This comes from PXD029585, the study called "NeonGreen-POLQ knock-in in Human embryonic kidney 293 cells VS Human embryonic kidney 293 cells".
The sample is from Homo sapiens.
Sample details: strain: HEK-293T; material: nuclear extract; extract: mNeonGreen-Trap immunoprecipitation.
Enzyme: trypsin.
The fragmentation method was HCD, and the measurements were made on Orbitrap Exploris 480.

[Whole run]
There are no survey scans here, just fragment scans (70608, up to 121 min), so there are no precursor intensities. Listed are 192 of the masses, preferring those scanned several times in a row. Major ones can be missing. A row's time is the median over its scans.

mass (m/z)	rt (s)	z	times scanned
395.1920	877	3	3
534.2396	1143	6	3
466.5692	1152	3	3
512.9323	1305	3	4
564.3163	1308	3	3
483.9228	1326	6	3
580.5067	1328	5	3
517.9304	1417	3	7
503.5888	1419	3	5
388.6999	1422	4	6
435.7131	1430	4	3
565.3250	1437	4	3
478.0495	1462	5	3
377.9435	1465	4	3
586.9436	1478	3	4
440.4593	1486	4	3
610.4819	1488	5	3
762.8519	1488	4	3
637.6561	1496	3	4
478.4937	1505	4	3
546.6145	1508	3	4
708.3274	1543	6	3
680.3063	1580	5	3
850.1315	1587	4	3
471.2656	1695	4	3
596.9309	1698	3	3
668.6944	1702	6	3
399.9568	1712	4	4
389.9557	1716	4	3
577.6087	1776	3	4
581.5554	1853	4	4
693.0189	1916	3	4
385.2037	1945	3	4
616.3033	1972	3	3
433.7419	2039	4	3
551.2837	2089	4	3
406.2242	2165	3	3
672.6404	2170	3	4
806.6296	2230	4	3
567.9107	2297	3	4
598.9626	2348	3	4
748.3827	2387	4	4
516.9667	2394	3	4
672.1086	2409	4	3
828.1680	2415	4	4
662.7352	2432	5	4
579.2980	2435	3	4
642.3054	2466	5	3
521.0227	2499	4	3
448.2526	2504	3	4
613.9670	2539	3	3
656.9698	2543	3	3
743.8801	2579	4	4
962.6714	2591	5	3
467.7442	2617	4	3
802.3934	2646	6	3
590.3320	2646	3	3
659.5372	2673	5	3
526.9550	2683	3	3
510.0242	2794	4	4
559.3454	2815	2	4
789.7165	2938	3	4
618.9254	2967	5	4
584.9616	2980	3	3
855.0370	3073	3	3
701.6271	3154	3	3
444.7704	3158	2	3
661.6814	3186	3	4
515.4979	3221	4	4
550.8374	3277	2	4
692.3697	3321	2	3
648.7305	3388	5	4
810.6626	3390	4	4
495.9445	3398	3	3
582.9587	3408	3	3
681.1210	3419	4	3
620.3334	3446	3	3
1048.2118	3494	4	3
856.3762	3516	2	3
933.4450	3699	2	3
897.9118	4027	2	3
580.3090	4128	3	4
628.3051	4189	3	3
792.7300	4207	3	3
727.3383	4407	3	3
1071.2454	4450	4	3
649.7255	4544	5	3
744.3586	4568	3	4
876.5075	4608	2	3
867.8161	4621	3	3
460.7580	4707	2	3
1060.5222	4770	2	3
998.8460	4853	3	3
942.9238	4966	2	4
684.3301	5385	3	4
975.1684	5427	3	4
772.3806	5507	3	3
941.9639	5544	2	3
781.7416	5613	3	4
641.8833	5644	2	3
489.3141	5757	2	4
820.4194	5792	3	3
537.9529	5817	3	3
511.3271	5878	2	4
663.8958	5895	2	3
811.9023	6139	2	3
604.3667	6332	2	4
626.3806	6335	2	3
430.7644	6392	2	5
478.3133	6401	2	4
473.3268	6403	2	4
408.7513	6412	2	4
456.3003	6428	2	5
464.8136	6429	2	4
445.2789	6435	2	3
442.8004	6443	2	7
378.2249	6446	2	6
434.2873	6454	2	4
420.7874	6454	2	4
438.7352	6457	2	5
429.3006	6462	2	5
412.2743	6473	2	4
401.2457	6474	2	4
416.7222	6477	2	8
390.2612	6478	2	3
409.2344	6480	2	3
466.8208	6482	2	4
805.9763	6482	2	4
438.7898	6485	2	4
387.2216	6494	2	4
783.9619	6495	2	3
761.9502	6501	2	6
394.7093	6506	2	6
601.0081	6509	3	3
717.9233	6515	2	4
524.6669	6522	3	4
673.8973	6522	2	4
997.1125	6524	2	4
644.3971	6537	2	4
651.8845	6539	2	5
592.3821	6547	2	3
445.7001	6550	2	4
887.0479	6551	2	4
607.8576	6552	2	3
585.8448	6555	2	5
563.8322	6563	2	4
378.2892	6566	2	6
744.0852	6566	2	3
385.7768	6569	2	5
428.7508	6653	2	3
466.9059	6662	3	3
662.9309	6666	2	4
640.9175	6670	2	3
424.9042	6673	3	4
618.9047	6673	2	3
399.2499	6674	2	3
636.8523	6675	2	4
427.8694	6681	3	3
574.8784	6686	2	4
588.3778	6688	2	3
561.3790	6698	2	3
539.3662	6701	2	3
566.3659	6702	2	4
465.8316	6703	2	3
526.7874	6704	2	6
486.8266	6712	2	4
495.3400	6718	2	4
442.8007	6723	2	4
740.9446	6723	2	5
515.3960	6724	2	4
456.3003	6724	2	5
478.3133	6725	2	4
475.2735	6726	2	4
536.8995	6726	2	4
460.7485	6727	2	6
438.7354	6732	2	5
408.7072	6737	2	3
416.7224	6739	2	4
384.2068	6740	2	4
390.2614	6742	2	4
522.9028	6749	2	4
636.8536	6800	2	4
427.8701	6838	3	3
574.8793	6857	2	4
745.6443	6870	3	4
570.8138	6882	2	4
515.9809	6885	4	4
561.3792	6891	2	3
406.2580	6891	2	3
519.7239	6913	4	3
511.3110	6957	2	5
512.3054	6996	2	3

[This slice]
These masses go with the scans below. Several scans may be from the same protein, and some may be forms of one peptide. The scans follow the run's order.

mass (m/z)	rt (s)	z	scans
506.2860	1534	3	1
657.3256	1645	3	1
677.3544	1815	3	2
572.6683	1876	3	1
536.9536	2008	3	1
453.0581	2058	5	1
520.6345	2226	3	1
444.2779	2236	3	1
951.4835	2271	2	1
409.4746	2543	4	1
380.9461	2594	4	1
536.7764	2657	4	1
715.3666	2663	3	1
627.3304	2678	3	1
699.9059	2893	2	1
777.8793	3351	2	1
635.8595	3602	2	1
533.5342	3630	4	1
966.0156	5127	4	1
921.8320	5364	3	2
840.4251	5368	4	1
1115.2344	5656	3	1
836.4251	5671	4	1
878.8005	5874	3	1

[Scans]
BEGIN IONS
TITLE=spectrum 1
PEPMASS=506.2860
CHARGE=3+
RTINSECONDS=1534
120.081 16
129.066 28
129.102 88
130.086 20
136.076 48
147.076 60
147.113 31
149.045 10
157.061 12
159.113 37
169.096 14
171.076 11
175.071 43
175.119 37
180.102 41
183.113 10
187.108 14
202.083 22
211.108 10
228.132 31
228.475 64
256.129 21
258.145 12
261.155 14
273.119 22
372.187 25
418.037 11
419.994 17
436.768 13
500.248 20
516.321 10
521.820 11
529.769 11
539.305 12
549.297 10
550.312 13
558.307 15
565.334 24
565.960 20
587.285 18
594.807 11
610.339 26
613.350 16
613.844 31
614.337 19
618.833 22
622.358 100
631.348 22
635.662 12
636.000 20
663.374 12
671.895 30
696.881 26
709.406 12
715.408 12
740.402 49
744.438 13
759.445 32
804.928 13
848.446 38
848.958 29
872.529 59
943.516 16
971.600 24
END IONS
Peak assignments: y11++ 622.36 | y1-H2O+ 129.10 | a2+ 147.08 | y7+ 872.53 | b2+ 175.07 | int SV-CO 159.11 | y6+ 759.45 | y11-NH3++ 613.84 | y1+ 147.11 | y12++ 671.90 | int VNSA 372.19 | y10++ 565.33 | y8+ 971.60 | y5+ 631.35 | int NS 202.08 | int NSA 273.12 | b3-H2O+ 256.13 | y1-NH3+ 130.09 | y2+ 261.16 | int SV-H2O 169.10 | int SV 187.11 | y7++ 436.77 | int SAV 258.15 | y13++ 715.41 | b2-H2O+ 157.06 | y12-NH3++ 663.37 | y9++ 521.82 | y4+ 516.32
Sequence: SSVNSAVLKDRVNK, probability 0.99

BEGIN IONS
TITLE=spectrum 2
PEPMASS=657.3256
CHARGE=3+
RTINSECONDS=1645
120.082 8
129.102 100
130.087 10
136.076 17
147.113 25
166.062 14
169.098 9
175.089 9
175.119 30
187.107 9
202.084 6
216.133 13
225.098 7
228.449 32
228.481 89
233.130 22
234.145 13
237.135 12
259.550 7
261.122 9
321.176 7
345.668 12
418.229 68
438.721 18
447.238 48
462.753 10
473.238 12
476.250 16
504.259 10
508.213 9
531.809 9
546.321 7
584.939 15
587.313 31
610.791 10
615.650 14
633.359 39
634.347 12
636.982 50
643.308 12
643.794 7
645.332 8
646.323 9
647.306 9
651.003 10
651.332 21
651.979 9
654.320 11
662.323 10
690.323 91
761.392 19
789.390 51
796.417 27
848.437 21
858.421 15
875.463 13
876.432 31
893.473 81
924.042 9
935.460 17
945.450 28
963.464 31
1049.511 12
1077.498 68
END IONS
Peak assignments: y1-H2O+ 129.10 | b6+ 690.32 | y8+ 893.47 | y4+ 418.23 | b10+ 1077.50 | b7+ 789.39 | y8++ 447.24 | y6+ 633.36 | b5+ 587.31 | b9+ 963.46 | b8+ 876.43 | b9-H2O+ 945.45 | y7+ 796.42 | y1+ 147.11 | int PY-CO 233.13 | prec-H2O+++ 651.33 | a7+ 761.39 | b8++ 438.72 | a9+ 935.46 | immonium Y 136.08 | int PYSK 476.25 | b8-H2O+ 858.42 | y2-H2O+ 216.13 | y2+ 234.15 | y8-H2O+ 875.46 | b6++ 345.67 | y9++ 504.26 | y1-NH3+ 130.09 | int VS-H2O 169.10 | int VS 187.11 | int PY 261.12 | y3+ 321.18 | y5+ 546.32 | int SN 202.08
Sequence: RLTSECVSSNPYSKPSSK, probability 0.99

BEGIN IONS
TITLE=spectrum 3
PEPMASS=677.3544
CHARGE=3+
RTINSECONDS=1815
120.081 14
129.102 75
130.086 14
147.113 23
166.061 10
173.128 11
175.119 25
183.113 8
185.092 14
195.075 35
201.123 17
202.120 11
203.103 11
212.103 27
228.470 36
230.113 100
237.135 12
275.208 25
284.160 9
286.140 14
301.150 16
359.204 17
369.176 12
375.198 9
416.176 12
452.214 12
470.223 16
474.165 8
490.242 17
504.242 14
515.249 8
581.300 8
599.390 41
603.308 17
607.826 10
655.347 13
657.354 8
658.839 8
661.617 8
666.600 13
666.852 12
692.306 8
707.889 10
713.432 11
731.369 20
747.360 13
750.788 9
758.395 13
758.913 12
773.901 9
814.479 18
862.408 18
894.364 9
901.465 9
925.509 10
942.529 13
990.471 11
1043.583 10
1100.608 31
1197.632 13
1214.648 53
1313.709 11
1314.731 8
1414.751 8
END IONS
Peak assignments: b2+ 230.11 | y1-H2O+ 129.10 | y11+ 1214.65 | y5+ 599.39 | y10+ 1100.61 | b2-H2O+ 212.10 | y2+ 275.21 | y1+ 147.11 | y7+ 814.48 | int VT 201.12 | b3+ 301.15 | y1-NH3+ 130.09 | int TT-H2O 185.09 | int ADV 286.14 | y11-NH3+ 1197.63 | y8+ 942.53 | b4+ 416.18 | int TT 203.10 | int VT-CO 173.13 | a2+ 202.12 | y12+ 1313.71 | y6+ 713.43 | y11++ 607.83 | y8-NH3+ 925.51 | y9+ 1043.58 | y13++ 707.89 | y12++ 657.35 | y13+ 1414.75 | b5+ 515.25 | int VT-H2O 183.11
Sequence: TQADVTTVNGTQTNPNIKK, probability 0.99
Likely interfering peptide: SSDVHSSGSSDAHMDASGPSDSDMPSR, charge 4, m/z 677.27; its peaks: y1+ 175.12 | y3+ 359.20 | y4+ 490.24 | y6+ 692.31 | y8+ 894.36

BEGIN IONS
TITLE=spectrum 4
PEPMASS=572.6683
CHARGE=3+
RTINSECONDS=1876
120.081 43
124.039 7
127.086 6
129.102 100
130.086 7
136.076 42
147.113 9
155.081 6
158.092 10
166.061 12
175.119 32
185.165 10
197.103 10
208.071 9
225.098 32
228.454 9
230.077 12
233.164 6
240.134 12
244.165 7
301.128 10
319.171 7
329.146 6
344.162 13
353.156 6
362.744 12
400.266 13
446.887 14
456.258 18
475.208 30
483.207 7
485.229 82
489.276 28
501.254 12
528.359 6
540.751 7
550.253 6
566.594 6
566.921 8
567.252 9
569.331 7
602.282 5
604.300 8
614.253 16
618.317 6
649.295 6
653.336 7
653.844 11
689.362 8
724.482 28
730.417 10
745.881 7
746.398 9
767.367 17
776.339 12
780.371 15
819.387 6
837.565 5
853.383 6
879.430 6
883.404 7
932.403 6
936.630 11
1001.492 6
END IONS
Peak assignments: y1+ 175.12 | y6+ 724.48 | b7+ 780.37 | y3+ 400.27 | b2+ 230.08 | y6++ 362.74 | y8+ 936.63 | y1-NH3+ 158.09 | y4+ 528.36 | b8+ 879.43 | b3+ 329.15 | y7+ 837.57
Sequence: NDVTNHVVLPVKPKR, probability 0.99
Likely interfering peptide: FDDRGRSDYDGIGSR, charge 3, m/z 572.60; its peaks: y3+ 319.17 | y5+ 489.28 | y6+ 604.30 | y7+ 767.37

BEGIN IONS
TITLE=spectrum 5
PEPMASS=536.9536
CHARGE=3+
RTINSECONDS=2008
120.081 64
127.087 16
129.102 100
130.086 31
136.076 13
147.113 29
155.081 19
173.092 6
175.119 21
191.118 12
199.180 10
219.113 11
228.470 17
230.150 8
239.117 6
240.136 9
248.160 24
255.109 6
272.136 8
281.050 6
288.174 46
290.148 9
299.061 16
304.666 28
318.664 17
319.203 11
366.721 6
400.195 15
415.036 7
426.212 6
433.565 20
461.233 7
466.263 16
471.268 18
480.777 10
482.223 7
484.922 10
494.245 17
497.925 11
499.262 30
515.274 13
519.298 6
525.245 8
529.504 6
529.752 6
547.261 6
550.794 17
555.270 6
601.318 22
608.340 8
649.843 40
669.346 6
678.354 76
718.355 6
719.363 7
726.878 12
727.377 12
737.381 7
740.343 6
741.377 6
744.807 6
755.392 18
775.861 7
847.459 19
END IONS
Peak assignments: a2+ 129.10 | y13++ 678.35 | y12++ 649.84 | y11++ 601.32 | y1+ 175.12 | y15++ 755.39 | y10++ 550.79 | y9++ 515.27 | y14++ isotope 727.38 | y14++ 726.88 | y14+++ 484.92 | y13-H2O++ 669.35
Sequence: VGPGPTAAAAVEERQR, probability 0.99

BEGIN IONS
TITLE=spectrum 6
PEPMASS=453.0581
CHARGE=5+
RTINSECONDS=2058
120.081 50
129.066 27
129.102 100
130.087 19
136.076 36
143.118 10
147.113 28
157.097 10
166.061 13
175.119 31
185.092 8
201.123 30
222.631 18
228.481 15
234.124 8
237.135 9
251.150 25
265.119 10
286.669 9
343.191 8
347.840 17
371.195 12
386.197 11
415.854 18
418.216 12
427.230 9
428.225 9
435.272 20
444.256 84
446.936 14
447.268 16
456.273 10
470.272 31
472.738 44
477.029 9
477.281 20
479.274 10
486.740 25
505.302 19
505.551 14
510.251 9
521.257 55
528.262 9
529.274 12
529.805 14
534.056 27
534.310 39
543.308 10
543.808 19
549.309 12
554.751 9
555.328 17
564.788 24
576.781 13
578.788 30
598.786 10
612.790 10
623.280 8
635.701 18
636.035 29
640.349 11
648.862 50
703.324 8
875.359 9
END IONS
Peak assignments: immonium F 120.08 | y11++ 648.86 | y1+ 175.12 | y17+++ isotope 636.04 | b2+ 129.07 | y3+ 435.27 | y17+++ 635.70 | y11-NH3++ 640.35 | y4++ 286.67
Sequence: GADLARPGVKPSRTVPSHFIR, probability 0.90

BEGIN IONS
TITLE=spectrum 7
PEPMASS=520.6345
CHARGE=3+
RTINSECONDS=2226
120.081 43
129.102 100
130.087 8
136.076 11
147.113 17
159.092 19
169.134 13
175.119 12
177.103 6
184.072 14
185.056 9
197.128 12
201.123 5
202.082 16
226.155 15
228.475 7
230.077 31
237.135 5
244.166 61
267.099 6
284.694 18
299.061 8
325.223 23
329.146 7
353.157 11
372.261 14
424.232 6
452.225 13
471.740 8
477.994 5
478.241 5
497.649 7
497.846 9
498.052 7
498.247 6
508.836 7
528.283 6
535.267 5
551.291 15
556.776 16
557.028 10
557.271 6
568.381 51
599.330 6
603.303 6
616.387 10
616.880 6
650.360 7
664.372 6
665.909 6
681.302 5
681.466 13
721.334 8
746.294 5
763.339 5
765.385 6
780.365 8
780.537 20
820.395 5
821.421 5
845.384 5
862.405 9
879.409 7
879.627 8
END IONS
Against scan 4, this peptide measures about 156.10 Da lighter. The peaks in common include scan 4's b2+, b3+ and b7+. Shifted by that mass, divided by the ion's charge: that scan's y3+ to 244.17 (y2+ here), y4+ to 372.26 (y3+ here), y6+ to 568.38 (y5+ here), y6++ to 284.69 (y5++ here), y7+ to 681.47 (y6+ here).
Peak assignments: y1-H2O+ 129.10 | y2+ 244.17 | y5+ 568.38 | b2+ 230.08 | int PVK 325.22 | y7+ 780.54 | y5++ 284.69 | y1+ 147.11 | a2+ 202.08 | y2-H2O+ 226.16 | y3+ 372.26 | int VTNH 452.23 | y6+ 681.47 | int TNH 353.16 | b8-NH3+ 862.41 | y1-NH3+ 130.09 | b7+ 780.37 | b3+ 329.15 | y9++ 508.84 | b12-NH3++ 650.36 | y12++ 665.91 | b7-NH3+ 763.34 | b6+ 681.30
Sequence: NDVTNHVVLPVKPK, probability 0.99

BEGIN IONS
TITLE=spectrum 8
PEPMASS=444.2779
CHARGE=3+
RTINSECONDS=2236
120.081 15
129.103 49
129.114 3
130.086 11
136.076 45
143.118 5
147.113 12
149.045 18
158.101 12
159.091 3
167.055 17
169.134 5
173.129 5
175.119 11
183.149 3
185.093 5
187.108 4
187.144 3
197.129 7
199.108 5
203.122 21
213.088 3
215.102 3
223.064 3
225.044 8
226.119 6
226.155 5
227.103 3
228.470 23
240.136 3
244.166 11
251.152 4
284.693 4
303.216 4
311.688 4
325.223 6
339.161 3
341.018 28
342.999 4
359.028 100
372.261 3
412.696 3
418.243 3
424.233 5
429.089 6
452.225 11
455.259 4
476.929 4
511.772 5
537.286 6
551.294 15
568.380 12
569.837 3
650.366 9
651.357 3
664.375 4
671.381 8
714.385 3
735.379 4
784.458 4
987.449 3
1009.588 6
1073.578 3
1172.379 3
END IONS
Relative to scan 7, this peptide measures about 229.07 Da lighter. The peaks in common include scan 7's y1+, y2+, y3+, y5+ and y5++. Moved by the same mass: that scan's b6+ to 452.23 (b4+ here), b7+ to 551.29 (b5+ here).
Peak assignments: y1-H2O+ 129.10 | b5+ 551.29 | y1+ 147.11 | y5+ 568.38 | y2+ 244.17 | y1-NH3+ 130.09 | b4+ 452.23 | b6+ 650.37 | y2-H2O+ 226.16 | a4+ 424.23 | a2+ 173.13 | y5++ 284.69 | y3+ 372.26
Sequence: VTNHVVLPVKPK, probability 0.99

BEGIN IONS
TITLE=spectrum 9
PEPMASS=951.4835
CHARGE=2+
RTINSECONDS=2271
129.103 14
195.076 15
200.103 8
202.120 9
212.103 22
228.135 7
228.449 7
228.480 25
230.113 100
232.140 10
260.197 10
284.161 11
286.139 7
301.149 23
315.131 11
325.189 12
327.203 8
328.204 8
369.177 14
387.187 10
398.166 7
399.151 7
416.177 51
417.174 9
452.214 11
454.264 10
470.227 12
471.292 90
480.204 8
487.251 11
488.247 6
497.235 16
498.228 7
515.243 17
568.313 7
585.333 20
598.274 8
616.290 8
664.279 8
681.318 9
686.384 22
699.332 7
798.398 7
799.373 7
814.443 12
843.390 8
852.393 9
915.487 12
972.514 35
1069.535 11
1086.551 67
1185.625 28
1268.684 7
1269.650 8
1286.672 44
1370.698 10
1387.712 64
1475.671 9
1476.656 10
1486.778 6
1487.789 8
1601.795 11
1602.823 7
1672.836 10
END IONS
Compared with scan 3, the neutral mass is about 128.09 Da lighter. Shared peaks include scan 3's b2+, b3+, b4+ and b5+. Moved by the same mass: that scan's y5+ to 471.29 (y4+ here), y6+ to 585.33 (y5+ here), y7+ to 686.38 (y6+ here), y8+ to 814.44 (y7+ here), y9+ to 915.49 (y8+ here).
Peak assignments: b2+ 230.11 | y4+ 471.29 | y10+ 1086.55 | y13+ 1387.71 | b4+ 416.18 | y12+ 1286.67 | y9+ 972.51 | y11+ 1185.63 | b3+ 301.15 | y6+ 686.38 | b2-H2O+ 212.10 | y5+ 585.33 | b5+ 515.24 | b5-H2O+ 497.24 | y1-H2O+ 129.10 | y7+ 814.44 | y8+ 915.49 | a5+ 487.25 | y15+ 1601.80 | y10-NH3+ 1069.54 | int QAD 315.13 | y2+ 260.20 | int ADVT 387.19 | y4-NH3+ 454.26 | y16+ 1672.84 | y13-NH3+ 1370.70 | a2+ 202.12 | y14+ isotope 1487.79 | y12-NH3+ 1269.65 | b6+ 616.29 | b6-H2O+ 598.27 | int QA 200.10 | b4-NH3+ 399.15 | b5-NH3+ 498.23 | b7-H2O+ 699.33 | int ADV 286.14 | b4-H2O+ 398.17 | int NI 228.14 | b8-H2O+ 798.40 | y5-NH3+ 568.31 | b8-NH3+ 799.37 | y14+ 1486.78
Sequence: TQADVTTVNGTQTNPNIK, probability 0.99

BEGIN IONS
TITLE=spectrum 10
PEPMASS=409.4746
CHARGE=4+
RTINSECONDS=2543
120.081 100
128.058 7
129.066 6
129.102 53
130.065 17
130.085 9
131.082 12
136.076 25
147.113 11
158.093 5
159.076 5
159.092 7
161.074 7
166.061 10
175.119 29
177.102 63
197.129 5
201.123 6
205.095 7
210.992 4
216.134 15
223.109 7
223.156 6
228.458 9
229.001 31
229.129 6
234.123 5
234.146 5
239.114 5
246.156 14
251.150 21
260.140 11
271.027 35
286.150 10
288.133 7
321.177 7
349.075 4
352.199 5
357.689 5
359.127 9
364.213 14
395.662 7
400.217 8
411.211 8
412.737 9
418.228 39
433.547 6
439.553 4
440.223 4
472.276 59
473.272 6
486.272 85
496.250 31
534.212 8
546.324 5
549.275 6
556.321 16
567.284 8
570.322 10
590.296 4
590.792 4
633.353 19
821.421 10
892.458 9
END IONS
Peak assignments: immonium F 120.08 | b8++ 486.27 | y4+ 496.25 | y1+ 175.12 | immonium Y 136.08 | b6++ 364.21 | y2+ 246.16 | b10++ 570.32 | b7++ 412.74 | y5+ 567.28 | b2-NH3++ 128.06 | y2-NH3+ 229.13 | y5-H2O+ 549.28 | y1-NH3+ 158.09 | b4-H2O+ 440.22
Sequence: RDSVLRPFPASYAR, probability 0.99
Likely interfering peptide: GFLHTWAGMSKPSSK, charge 4, m/z 409.21; its peaks: y1+ 147.11 | b2+ 205.10 | y2+ 234.15 | y3+ 321.18 | y4+ 418.23 | y5+ 546.32 | y6+ 633.35 | y8+ 821.42 | y9+ 892.46

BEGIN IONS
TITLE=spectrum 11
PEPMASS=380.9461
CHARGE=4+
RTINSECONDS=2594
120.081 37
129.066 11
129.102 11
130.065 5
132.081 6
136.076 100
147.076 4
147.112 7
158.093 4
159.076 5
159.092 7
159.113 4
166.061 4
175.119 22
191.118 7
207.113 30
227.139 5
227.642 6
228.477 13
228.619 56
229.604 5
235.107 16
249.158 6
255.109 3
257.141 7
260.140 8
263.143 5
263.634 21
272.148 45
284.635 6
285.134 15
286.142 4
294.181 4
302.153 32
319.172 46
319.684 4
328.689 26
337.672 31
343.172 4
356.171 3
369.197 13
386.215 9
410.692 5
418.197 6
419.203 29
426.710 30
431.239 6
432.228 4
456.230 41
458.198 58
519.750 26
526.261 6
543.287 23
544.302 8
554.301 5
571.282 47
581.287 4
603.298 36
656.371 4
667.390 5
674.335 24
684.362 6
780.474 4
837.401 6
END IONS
Peak assignments: immonium Y 136.08 | b4+ 458.20 | y4++ 228.62 | b5+ 571.28 | y3+ 319.17 | y4+ 456.23 | immonium F 120.08 | y5+ 603.30 | y5++ 302.15 | y6++ 337.67 | int YA-CO 207.11 | y7++ 419.20 | y6+ 674.34 | a5+ 543.29 | y1+ 175.12 | int YA 235.11 | int FH 285.13 | int FH-CO 257.14 | b6+ 684.36 | y7+ 837.40 | y7-NH3++ 410.69 | a2+ 159.08 | b4++ 229.60 | y10-NH3++ 581.29 | b3+ 343.17 | b5++ 286.14 | a6+ 656.37 | y1-NH3+ 158.09 | int AFH 356.17
Sequence: GERDLIYAFHGSR, probability 0.99

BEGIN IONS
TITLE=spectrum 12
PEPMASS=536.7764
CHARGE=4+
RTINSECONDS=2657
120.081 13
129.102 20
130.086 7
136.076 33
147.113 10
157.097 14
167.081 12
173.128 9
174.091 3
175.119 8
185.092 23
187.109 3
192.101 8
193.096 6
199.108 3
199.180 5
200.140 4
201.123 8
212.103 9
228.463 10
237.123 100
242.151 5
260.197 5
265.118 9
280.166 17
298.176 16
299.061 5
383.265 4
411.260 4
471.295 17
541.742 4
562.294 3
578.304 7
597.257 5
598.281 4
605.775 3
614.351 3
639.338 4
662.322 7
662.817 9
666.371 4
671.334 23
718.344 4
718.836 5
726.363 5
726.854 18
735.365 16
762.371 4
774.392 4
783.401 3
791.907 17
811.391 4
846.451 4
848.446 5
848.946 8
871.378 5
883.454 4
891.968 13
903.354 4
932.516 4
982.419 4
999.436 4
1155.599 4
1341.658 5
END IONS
Peak assignments: a2+ 237.12 | immonium Y 136.08 | int PS 185.09 | y11++ 671.33 | y1-H2O+ 129.10 | y12-NH3++ 726.85 | y4+ 471.30 | int PSL-H2O 280.17 | y13++ 791.91 | int PSL 298.18 | y12++ 735.37 | int PS-CO 157.10 | y15++ 891.97 | int PS-H2O 167.08 | y1+ 147.11 | int SL-CO 173.13 | b2+ 265.12 | int PN 212.10 | y11-NH3++ 662.82 | y14++ isotope 848.95 | int SL 201.12 | y11-H2O++ 662.32 | y9++ 578.30 | y1-NH3+ 130.09 | y14++ 848.45 | y11+ 1341.66 | y2+ 260.20 | y12-H2O++ 726.36 | int LQ 242.15 | y15-NH3++ 883.45 | int PSLL 411.26 | y9+ 1155.60 | b5+ 562.29 | y13-NH3++ 783.40
Sequence: TYPSLLQGEYNNRHPNIK, probability 0.99

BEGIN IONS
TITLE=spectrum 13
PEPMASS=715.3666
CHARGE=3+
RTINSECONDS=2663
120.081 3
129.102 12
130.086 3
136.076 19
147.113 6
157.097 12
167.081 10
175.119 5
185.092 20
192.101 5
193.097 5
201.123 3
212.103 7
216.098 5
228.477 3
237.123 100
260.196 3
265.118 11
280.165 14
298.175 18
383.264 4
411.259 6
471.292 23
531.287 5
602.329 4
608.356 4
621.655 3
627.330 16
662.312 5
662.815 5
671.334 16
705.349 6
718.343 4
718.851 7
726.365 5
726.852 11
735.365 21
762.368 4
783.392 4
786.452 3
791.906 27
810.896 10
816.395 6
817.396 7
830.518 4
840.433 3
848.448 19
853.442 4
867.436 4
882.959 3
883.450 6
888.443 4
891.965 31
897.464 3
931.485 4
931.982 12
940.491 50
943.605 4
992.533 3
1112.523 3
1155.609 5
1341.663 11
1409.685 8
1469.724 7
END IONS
Same neutral mass as scan 12, in a different charge state and at about the same time. Shared peaks include that scan's y4+, y9+, y11+, y11++, y12++, y13++, y14++ and y15++.
Peak assignments: a2+ 237.12 | y16++ 940.49 | y15++ 891.97 | y13++ 791.91 | y4+ 471.29 | y12++ 735.37 | int PS 185.09 | y14++ 848.45 | immonium Y 136.08 | int PSL 298.18 | y11++ 671.33 | y16+++ 627.33 | int PSL-H2O 280.17 | y1-H2O+ 129.10 | y16-NH3++ 931.98 | int PS-CO 157.10 | y11+ 1341.66 | y12-NH3++ 726.85 | b2+ 265.12 | int PS-H2O 167.08 | int PN 212.10 | y12+ 1469.72 | y15-NH3++ 883.45 | y1+ 147.11 | int PSLL 411.26 | y12-H2O++ 726.37 | y9+ 1155.61 | y16-H2O++ 931.49 | y13-NH3++ 783.39 | y5+ 608.36 | y15-H2O++ 882.96 | y8+ 992.53 | y1-NH3+ 130.09 | y2+ 260.20 | int SL 201.12
Sequence: TYPSLLQGEYNNRHPNIK, probability 0.99

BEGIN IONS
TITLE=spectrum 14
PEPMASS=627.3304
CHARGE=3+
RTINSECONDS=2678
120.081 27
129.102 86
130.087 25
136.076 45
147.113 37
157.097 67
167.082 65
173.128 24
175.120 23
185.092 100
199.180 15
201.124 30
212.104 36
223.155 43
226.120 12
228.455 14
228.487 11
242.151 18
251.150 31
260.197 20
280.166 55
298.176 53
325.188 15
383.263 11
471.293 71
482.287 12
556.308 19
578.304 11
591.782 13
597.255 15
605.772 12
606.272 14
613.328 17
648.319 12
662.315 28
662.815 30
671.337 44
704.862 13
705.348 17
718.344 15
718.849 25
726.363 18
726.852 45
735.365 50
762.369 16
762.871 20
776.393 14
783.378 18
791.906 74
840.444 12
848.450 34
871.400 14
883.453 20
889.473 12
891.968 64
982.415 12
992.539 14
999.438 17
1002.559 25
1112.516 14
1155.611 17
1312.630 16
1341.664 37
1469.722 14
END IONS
Compared with scan 12, the neutral mass is about 264.11 Da lighter. The peaks in common include that scan's y9+, y9++, y11+, y11++, y12++, y13++, y14++ and y15++.
Peak assignments: b2+ 185.09 | y1-H2O+ 129.10 | y13++ 791.91 | y4+ 471.29 | a2+ 157.10 | b2-H2O+ 167.08 | y15++ 891.97 | b3-H2O+ 280.17 | b3+ 298.18 | y12++ 735.37 | immonium Y 136.08 | y12-NH3++ 726.85 | y11++ 671.34 | y11+ 1341.66 | y1+ 147.11 | int PN 212.10 | y14++ 848.45 | int SL 201.12 | y1-NH3+ 130.09 | int SL-CO 173.13 | y15-NH3++ 883.45 | y2+ 260.20 | y12-H2O++ 726.36 | int LQ 242.15 | y9+ 1155.61 | b12++ 705.35 | int PNI 325.19 | y8+ 992.54 | y12+ 1469.72 | y9++ 578.30
Sequence: PSLLQGEYNNRHPNIK, probability 0.99

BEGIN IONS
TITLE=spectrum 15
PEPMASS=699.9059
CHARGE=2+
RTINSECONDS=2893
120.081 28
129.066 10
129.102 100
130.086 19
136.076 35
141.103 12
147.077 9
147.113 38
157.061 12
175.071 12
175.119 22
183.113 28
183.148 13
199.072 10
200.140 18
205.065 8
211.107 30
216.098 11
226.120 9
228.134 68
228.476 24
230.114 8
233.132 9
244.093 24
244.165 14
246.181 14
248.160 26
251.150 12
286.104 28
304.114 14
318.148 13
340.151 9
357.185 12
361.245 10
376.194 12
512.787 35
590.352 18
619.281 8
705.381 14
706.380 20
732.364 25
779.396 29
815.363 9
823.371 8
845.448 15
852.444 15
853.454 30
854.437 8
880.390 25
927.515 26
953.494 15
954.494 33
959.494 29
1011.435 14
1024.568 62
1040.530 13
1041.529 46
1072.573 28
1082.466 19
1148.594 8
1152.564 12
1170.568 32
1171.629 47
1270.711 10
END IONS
Peak assignments: y8+ 959.49 | y9+ 1072.57 | y6+ 732.36 | y1+ 175.12 | y7+ 845.45 | y3+ 376.19 | y11+ 1270.71 | y5+ 619.28
Sequence: KVVLNILQDSNR, probability 0.90
Likely interfering peptide: LNESTFDTQITK, charge 2, m/z 698.85; its peaks: y1+ 147.11 | b2+ 228.13 | y2+ 248.16 | y3+ 361.25 | y5+ 590.35 | y6+ 705.38 | y7+ 852.44 | y8+ 953.49 | y9+ 1040.53

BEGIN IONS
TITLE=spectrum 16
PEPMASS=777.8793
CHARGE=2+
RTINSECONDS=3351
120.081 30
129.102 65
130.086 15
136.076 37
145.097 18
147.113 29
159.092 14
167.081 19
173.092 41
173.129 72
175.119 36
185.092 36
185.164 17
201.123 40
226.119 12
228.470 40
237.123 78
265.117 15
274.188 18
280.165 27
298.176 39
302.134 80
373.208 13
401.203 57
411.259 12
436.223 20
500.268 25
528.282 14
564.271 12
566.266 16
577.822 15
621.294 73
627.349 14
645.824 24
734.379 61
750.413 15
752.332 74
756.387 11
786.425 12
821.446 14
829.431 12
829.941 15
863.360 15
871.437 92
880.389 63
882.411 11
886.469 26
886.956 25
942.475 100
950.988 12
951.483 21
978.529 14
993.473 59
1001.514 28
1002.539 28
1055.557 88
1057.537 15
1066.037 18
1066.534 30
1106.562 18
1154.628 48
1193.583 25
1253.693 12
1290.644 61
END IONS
Compared with scan 12, this peptide measures about 589.33 Da lighter. The peaks in common include scan 12's b2+. Moved by the same mass: that scan's y9+ to 566.27 (y4+ here), y11+ to 752.33 (y6+ here).
Peak assignments: a2+ 237.12 | y6+ 752.33 | y7+ 880.39 | y11+ 1290.64 | y8+ 993.47 | int PSL 298.18 | immonium Y 136.08 | y1+ 175.12 | int PSL-H2O 280.17 | y10+ 1193.58 | y11++ 645.82 | y9+ 1106.56 | y4+ 566.27 | y7-NH3+ 863.36 | b2+ 265.12 | int PSLL 411.26
Sequence: TYPSLLQGEYNNR, probability 0.99

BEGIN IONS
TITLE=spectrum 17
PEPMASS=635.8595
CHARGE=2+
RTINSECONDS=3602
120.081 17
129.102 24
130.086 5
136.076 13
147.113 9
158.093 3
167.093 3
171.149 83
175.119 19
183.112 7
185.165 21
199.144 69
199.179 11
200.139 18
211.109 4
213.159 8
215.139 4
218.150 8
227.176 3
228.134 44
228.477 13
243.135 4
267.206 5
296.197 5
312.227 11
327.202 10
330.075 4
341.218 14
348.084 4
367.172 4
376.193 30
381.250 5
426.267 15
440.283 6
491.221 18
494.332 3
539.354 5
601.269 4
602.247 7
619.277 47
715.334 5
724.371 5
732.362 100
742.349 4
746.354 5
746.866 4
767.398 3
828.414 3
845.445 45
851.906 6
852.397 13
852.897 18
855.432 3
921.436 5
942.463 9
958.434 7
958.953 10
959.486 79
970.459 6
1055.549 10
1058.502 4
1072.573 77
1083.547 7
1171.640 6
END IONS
Relative to scan 15, this peptide measures about 128.09 Da lighter. The peaks in common include scan 15's y1+, y3+, y5+, y6+, y7+, y8+ and y9+.
Peak assignments: y6+ 732.36 | a2+ 171.15 | y8+ 959.49 | y9+ 1072.57 | b2+ 199.14 | y5+ 619.28 | y7+ 845.45 | int LN 228.13 | y3+ 376.19 | int VL-CO 185.17 | y1+ 175.12 | int LN-CO 200.14 | y4+ 491.22 | b4+ 426.27 | int LNI 341.22 | b3+ 312.23 | int IL-CO 199.18 | y9-NH3+ 1055.55 | int VLN 327.20 | y8-NH3+ 942.46 | int VL 213.16 | y5-NH3+ 602.25 | int VLNI 440.28 | y10+ 1171.64 | b5+ 539.35 | y6-NH3+ 715.33 | y5-H2O+ 601.27 | y7-NH3+ 828.41 | y1-NH3+ 158.09 | int IL 227.18
Sequence: VVLNILQDSNR, probability 0.99

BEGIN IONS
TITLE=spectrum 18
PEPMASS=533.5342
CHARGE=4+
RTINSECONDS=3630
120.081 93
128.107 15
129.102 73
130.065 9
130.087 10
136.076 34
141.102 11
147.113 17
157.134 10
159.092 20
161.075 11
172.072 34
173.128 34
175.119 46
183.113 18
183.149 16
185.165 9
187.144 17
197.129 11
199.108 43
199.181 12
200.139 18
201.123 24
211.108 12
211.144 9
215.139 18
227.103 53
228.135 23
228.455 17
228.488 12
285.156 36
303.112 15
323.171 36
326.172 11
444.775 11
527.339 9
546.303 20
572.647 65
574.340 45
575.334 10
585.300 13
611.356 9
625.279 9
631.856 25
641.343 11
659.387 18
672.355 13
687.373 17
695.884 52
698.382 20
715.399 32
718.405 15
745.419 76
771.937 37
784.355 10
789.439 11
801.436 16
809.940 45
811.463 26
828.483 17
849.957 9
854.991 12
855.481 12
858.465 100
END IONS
Peak assignments: y14++ 858.47 | immonium F 120.08 | y12++ 745.42 | y14+++ 572.65 | int PE 227.10 | y11++ 695.88 | y1+ 175.12 | y13++ 809.94 | y9++ 574.34 | int TP 199.11 | b3+ 285.16 | int NG 172.07 | y10++ 631.86 | b2+ 228.14 | a2+ 200.14 | int IT 215.14 | y11-NH3++ 687.37 | int IT-CO 187.14 | int NGM 303.11 | b2-NH3+ 211.11 | int PV 197.13 | int PEV 326.17 | y7++ 444.78 | y14-NH3++ 849.96 | y4+ 527.34
Sequence: INGMPEVQDMKFITPVRR, probability 0.99

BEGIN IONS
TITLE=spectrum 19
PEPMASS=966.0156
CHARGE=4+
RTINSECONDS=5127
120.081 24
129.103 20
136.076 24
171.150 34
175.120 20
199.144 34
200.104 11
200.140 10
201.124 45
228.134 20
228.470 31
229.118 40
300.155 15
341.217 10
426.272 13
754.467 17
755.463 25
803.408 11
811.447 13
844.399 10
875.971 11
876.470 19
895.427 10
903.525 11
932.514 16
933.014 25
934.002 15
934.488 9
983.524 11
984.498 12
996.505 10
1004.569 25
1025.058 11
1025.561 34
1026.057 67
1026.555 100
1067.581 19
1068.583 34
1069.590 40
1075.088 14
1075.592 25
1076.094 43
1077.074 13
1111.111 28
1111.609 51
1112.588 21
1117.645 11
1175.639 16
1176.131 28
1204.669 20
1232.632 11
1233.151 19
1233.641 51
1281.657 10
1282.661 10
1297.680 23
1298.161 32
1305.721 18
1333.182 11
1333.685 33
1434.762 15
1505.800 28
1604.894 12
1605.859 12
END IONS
Peak assignments: y21++ isotope 1111.61 | b2+ 199.14 | a2+ 171.15 | y21++ 1111.11 | y14+ 1505.80 | y9+ 1004.57 | y1-H2O+ 129.10 | y11+ 1204.67 | y12+ 1305.72 | y13+ 1434.76 | b4+ 426.27 | y15+ 1604.89 | y10+ 1117.65 | y8+ 903.53
Sequence: VVLNILQDSNRTTEGITSDSLVAETSITSVEELAKK, probability 0.90

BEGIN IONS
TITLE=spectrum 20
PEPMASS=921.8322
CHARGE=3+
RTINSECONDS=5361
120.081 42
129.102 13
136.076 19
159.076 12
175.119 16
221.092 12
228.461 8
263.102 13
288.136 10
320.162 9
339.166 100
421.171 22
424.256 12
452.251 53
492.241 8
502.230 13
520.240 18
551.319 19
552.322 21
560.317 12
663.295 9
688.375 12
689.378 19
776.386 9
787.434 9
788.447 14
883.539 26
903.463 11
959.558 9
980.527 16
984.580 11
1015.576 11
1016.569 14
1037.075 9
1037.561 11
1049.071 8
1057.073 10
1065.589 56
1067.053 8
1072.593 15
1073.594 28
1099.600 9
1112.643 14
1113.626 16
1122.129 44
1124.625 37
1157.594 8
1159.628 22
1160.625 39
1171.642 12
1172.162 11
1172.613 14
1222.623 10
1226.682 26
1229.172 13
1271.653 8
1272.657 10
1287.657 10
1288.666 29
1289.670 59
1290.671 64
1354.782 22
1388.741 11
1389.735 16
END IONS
Peak assignments: y19++ 1065.59 | y20++ 1122.13 | immonium F 120.08 | y11+ 1226.68 | y7+ 883.54 | b4+ 421.17 | y12+ 1354.78 | immonium Y 136.08 | b5+ 520.24 | y17++ 980.53 | y10+ 1112.64 | y1-H2O+ 129.10 | b5-H2O+ 502.23 | y22++ 1229.17 | b2+ 159.08 | y21++ 1171.64 | y8+ 984.58 | b3-H2O+ 288.14 | y19-NH3++ 1057.07 | y18++ 1037.08
Sequence: GTFDVIGLYEEAIKNGATPIQELRK via the M+1 peak, probability 0.99

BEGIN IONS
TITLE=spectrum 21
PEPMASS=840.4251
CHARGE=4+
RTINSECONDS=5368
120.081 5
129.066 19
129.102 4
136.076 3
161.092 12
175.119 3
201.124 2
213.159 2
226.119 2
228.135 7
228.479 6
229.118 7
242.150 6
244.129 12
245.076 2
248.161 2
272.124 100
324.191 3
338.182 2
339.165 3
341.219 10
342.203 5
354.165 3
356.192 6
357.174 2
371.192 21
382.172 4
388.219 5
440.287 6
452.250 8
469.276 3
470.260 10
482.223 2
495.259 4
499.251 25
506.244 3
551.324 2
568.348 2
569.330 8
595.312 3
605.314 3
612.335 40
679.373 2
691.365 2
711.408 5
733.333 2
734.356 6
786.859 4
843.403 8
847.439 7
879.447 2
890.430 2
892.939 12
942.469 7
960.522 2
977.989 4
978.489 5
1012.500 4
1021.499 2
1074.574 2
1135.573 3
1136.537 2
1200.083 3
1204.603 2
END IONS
Peak assignments: b15++ 892.94 | b14++ 843.40 | y7+ 847.44 | b16++ 942.47 | y6+ 734.36 | b17++ isotope 978.49 | b18-H2O++ 1012.50 | b17++ 977.99 | y1-H2O+ 129.10 | b13++ 786.86 | immonium Y 136.08 | b21++ 1200.08 | b20++ 1135.57 | y5+ 605.31 | y4+ 506.24 | y8+ 960.52 | b18++ 1021.50 | y10+ 1204.60 | y2+ 248.16
Sequence: AVSRYPEM[Oxidation]LQEHDLVVASLDELLEVEETK, probability 0.99

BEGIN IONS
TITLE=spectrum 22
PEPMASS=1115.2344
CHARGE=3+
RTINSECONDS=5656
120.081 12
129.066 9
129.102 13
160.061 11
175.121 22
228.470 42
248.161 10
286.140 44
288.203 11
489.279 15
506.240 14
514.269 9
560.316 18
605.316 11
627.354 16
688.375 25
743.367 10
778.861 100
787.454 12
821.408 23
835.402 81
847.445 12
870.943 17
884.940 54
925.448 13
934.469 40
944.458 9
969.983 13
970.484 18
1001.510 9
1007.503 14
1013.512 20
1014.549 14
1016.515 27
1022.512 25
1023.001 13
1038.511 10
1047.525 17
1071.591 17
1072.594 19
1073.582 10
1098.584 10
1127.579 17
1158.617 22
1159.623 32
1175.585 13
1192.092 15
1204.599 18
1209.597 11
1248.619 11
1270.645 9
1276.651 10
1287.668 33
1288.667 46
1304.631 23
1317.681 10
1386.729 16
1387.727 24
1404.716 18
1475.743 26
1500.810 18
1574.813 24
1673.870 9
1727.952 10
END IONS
Peak assignments: b13++ 778.86 | b14++ 835.40 | b15++ 884.94 | b16++ 934.47 | y13+ 1475.74 | y14+ 1574.81 | b11+ 1304.63 | b18++ 1013.51 | b17++ isotope 970.48 | y10+ 1204.60 | y12+ 1404.72 | b9+ 1047.53 | b20++ 1127.58 | b21++ 1192.09 | y4+ 506.24 | y1-H2O+ 129.10 | b17++ 969.98 | b10+ 1175.59 | y7+ 847.45 | y5+ 605.32 | b22++ 1248.62 | y11+ 1317.68 | y2+ 248.16 | y22++ 1270.65 | y15+ 1673.87
Sequence: AVSRYPEMLQEHDLVVASLDELLEVEETK via the M+1 peak, probability 0.99

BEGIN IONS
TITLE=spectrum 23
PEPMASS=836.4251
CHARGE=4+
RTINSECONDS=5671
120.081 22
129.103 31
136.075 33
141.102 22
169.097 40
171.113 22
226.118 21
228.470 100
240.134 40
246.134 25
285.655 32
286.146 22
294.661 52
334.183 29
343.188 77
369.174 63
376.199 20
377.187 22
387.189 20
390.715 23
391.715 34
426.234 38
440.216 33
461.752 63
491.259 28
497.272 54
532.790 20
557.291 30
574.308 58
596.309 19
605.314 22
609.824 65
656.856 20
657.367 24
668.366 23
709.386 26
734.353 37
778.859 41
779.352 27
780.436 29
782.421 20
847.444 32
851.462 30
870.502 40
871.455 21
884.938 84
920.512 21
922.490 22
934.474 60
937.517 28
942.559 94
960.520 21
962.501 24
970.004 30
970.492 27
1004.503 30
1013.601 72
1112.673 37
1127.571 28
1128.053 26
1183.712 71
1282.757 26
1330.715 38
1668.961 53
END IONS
Compared with scan 21, the neutral mass is about 16.00 Da lighter. Recurring here: that scan's y5+, y6+, y7+ and y8+. Shifted by that mass, divided by the ion's charge: scan 21's b13++ to 778.86, b15++ to 884.94, b16++ to 934.47, b17++ to 970.00, b20++ to 1127.57.
Peak assignments: b15++ 884.94 | b16++ 934.47 | b13++ 778.86 | b3-H2O+ 240.13 | y6+ 734.35 | immonium Y 136.08 | y7+ 847.44 | y1-H2O+ 129.10 | b18-H2O++ 1004.50 | b17++ 970.00 | b20++ 1127.57 | b2+ 171.11 | y5+ 605.31 | y8+ 960.52 | int ASLD 387.19
Sequence: AVSRYPEMLQEHDLVVASLDELLEVEETK, probability 0.90

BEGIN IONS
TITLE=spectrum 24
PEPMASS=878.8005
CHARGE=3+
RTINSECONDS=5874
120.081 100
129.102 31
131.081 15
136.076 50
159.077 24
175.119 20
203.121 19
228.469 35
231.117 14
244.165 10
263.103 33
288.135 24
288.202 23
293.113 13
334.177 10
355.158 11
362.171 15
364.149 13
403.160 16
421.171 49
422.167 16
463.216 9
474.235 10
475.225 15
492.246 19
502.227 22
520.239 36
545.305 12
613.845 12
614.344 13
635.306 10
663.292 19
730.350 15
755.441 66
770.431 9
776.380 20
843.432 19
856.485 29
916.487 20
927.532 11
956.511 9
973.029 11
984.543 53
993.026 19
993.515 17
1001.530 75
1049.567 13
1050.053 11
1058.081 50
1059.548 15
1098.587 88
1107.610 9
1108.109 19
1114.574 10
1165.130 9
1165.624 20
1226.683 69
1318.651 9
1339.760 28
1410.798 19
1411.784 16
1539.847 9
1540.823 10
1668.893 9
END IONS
Peak assignments: immonium F 120.08 | y10+ 1098.59 | y18++ 1001.53 | y11+ 1226.68 | y6+ 755.44 | y9+ 984.54 | y19++ 1058.08 | immonium Y 136.08 | b4+ 421.17 | b5+ 520.24 | int FD 263.10 | y7+ 856.49 | y12+ 1339.76 | b2+ 159.08 | b3-H2O+ 288.14 | y2+ 288.20 | b5-H2O+ 502.23 | y16++ 916.49 | y21++ isotope 1165.62 | y1+ 175.12 | a5+ 492.25 | y13+ 1410.80 | y20++ isotope 1108.11 | y18-NH3++ 993.03 | b4-H2O+ 403.16 | int FDV 362.17 | a2+ 131.08 | y11++ isotope 614.34 | int YE 293.11 | int TFD 364.15 | y19-NH3++ 1049.57 | y11++ 613.85 | y4+ 545.31 | y8+ 927.53 | y17++ 973.03 | int GLY 334.18 | int TFDV 463.22 | y14++ 770.43 | y14+ 1539.85 | y21++ 1165.13 | y20++ 1107.61 | y15+ 1668.89
Sequence: GTFDVIGLYEEAIKNGATPIQELR, probability 0.99

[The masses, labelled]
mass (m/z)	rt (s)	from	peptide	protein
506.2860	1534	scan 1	SSVNSAVLKDRVNK	CKAP2L
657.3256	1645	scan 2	RLTSECVSSNPYSKPSSK	CKAP2L
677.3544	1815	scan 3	TQADVTTVNGTQTNPNIKK	CKAP2L
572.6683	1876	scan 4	NDVTNHVVLPVKPKR	CKAP2L
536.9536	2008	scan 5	VGPGPTAAAAVEERQR	CKAP2L
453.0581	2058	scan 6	GADLARPGVKPSRTVPSHFIR	CKAP2L
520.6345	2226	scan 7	NDVTNHVVLPVKPK	CKAP2L
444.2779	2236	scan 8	VTNHVVLPVKPK	CKAP2L
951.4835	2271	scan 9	TQADVTTVNGTQTNPNIK	CKAP2L
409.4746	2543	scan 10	RDSVLRPFPASYAR	PARP16
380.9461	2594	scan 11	GERDLIYAFHGSR	PARP16
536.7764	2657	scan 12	TYPSLLQGEYNNRHPNIK	CKAP2L
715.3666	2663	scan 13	TYPSLLQGEYNNRHPNIK	CKAP2L
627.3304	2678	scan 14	PSLLQGEYNNRHPNIK	CKAP2L
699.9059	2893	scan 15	KVVLNILQDSNR	CKAP2L
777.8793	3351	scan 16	TYPSLLQGEYNNR	CKAP2L
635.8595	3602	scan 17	VVLNILQDSNR	CKAP2L
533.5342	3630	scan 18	INGMPEVQDMKFITPVRR	CKAP2L
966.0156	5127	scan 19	VVLNILQDSNRTTEGITSDSLVAETSITSVEELAKK	CKAP2L
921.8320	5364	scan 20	GTFDVIGLYEEAIKNGATPIQELRK via the M+1 peak	CKAP2L
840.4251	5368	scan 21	AVSRYPEM[Oxidation]LQEHDLVVASLDELLEVEETK	CKAP2L
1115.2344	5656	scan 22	AVSRYPEMLQEHDLVVASLDELLEVEETK via the M+1 peak	CKAP2L
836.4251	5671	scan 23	AVSRYPEMLQEHDLVVASLDELLEVEETK	CKAP2L
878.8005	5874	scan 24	GTFDVIGLYEEAIKNGATPIQELR	CKAP2L

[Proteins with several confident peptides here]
- Scans 1, 2, 3, 4, 5, 6, 7, 8, 9, 12, 13, 14, 15, 16, 17, 18, 19, 20, 21, 22, 23 and 24: 19 peptides of Cytoskeleton-associated protein 2-like (CKAP2L, Q8IYA6). These scans cover residues 2-17, 58-72, 102-119, 230-243, 264-284, 335-352, 439-457, 569-629, 672-689 and 696-724 of its 745 residues.
- Scans 10 and 11: 2 peptides of Protein mono-ADP-ribosyltransferase PARP16 (PARP16, Q8N5Y8). These scans cover residues 36-49 and 143-155 of its 322 residues.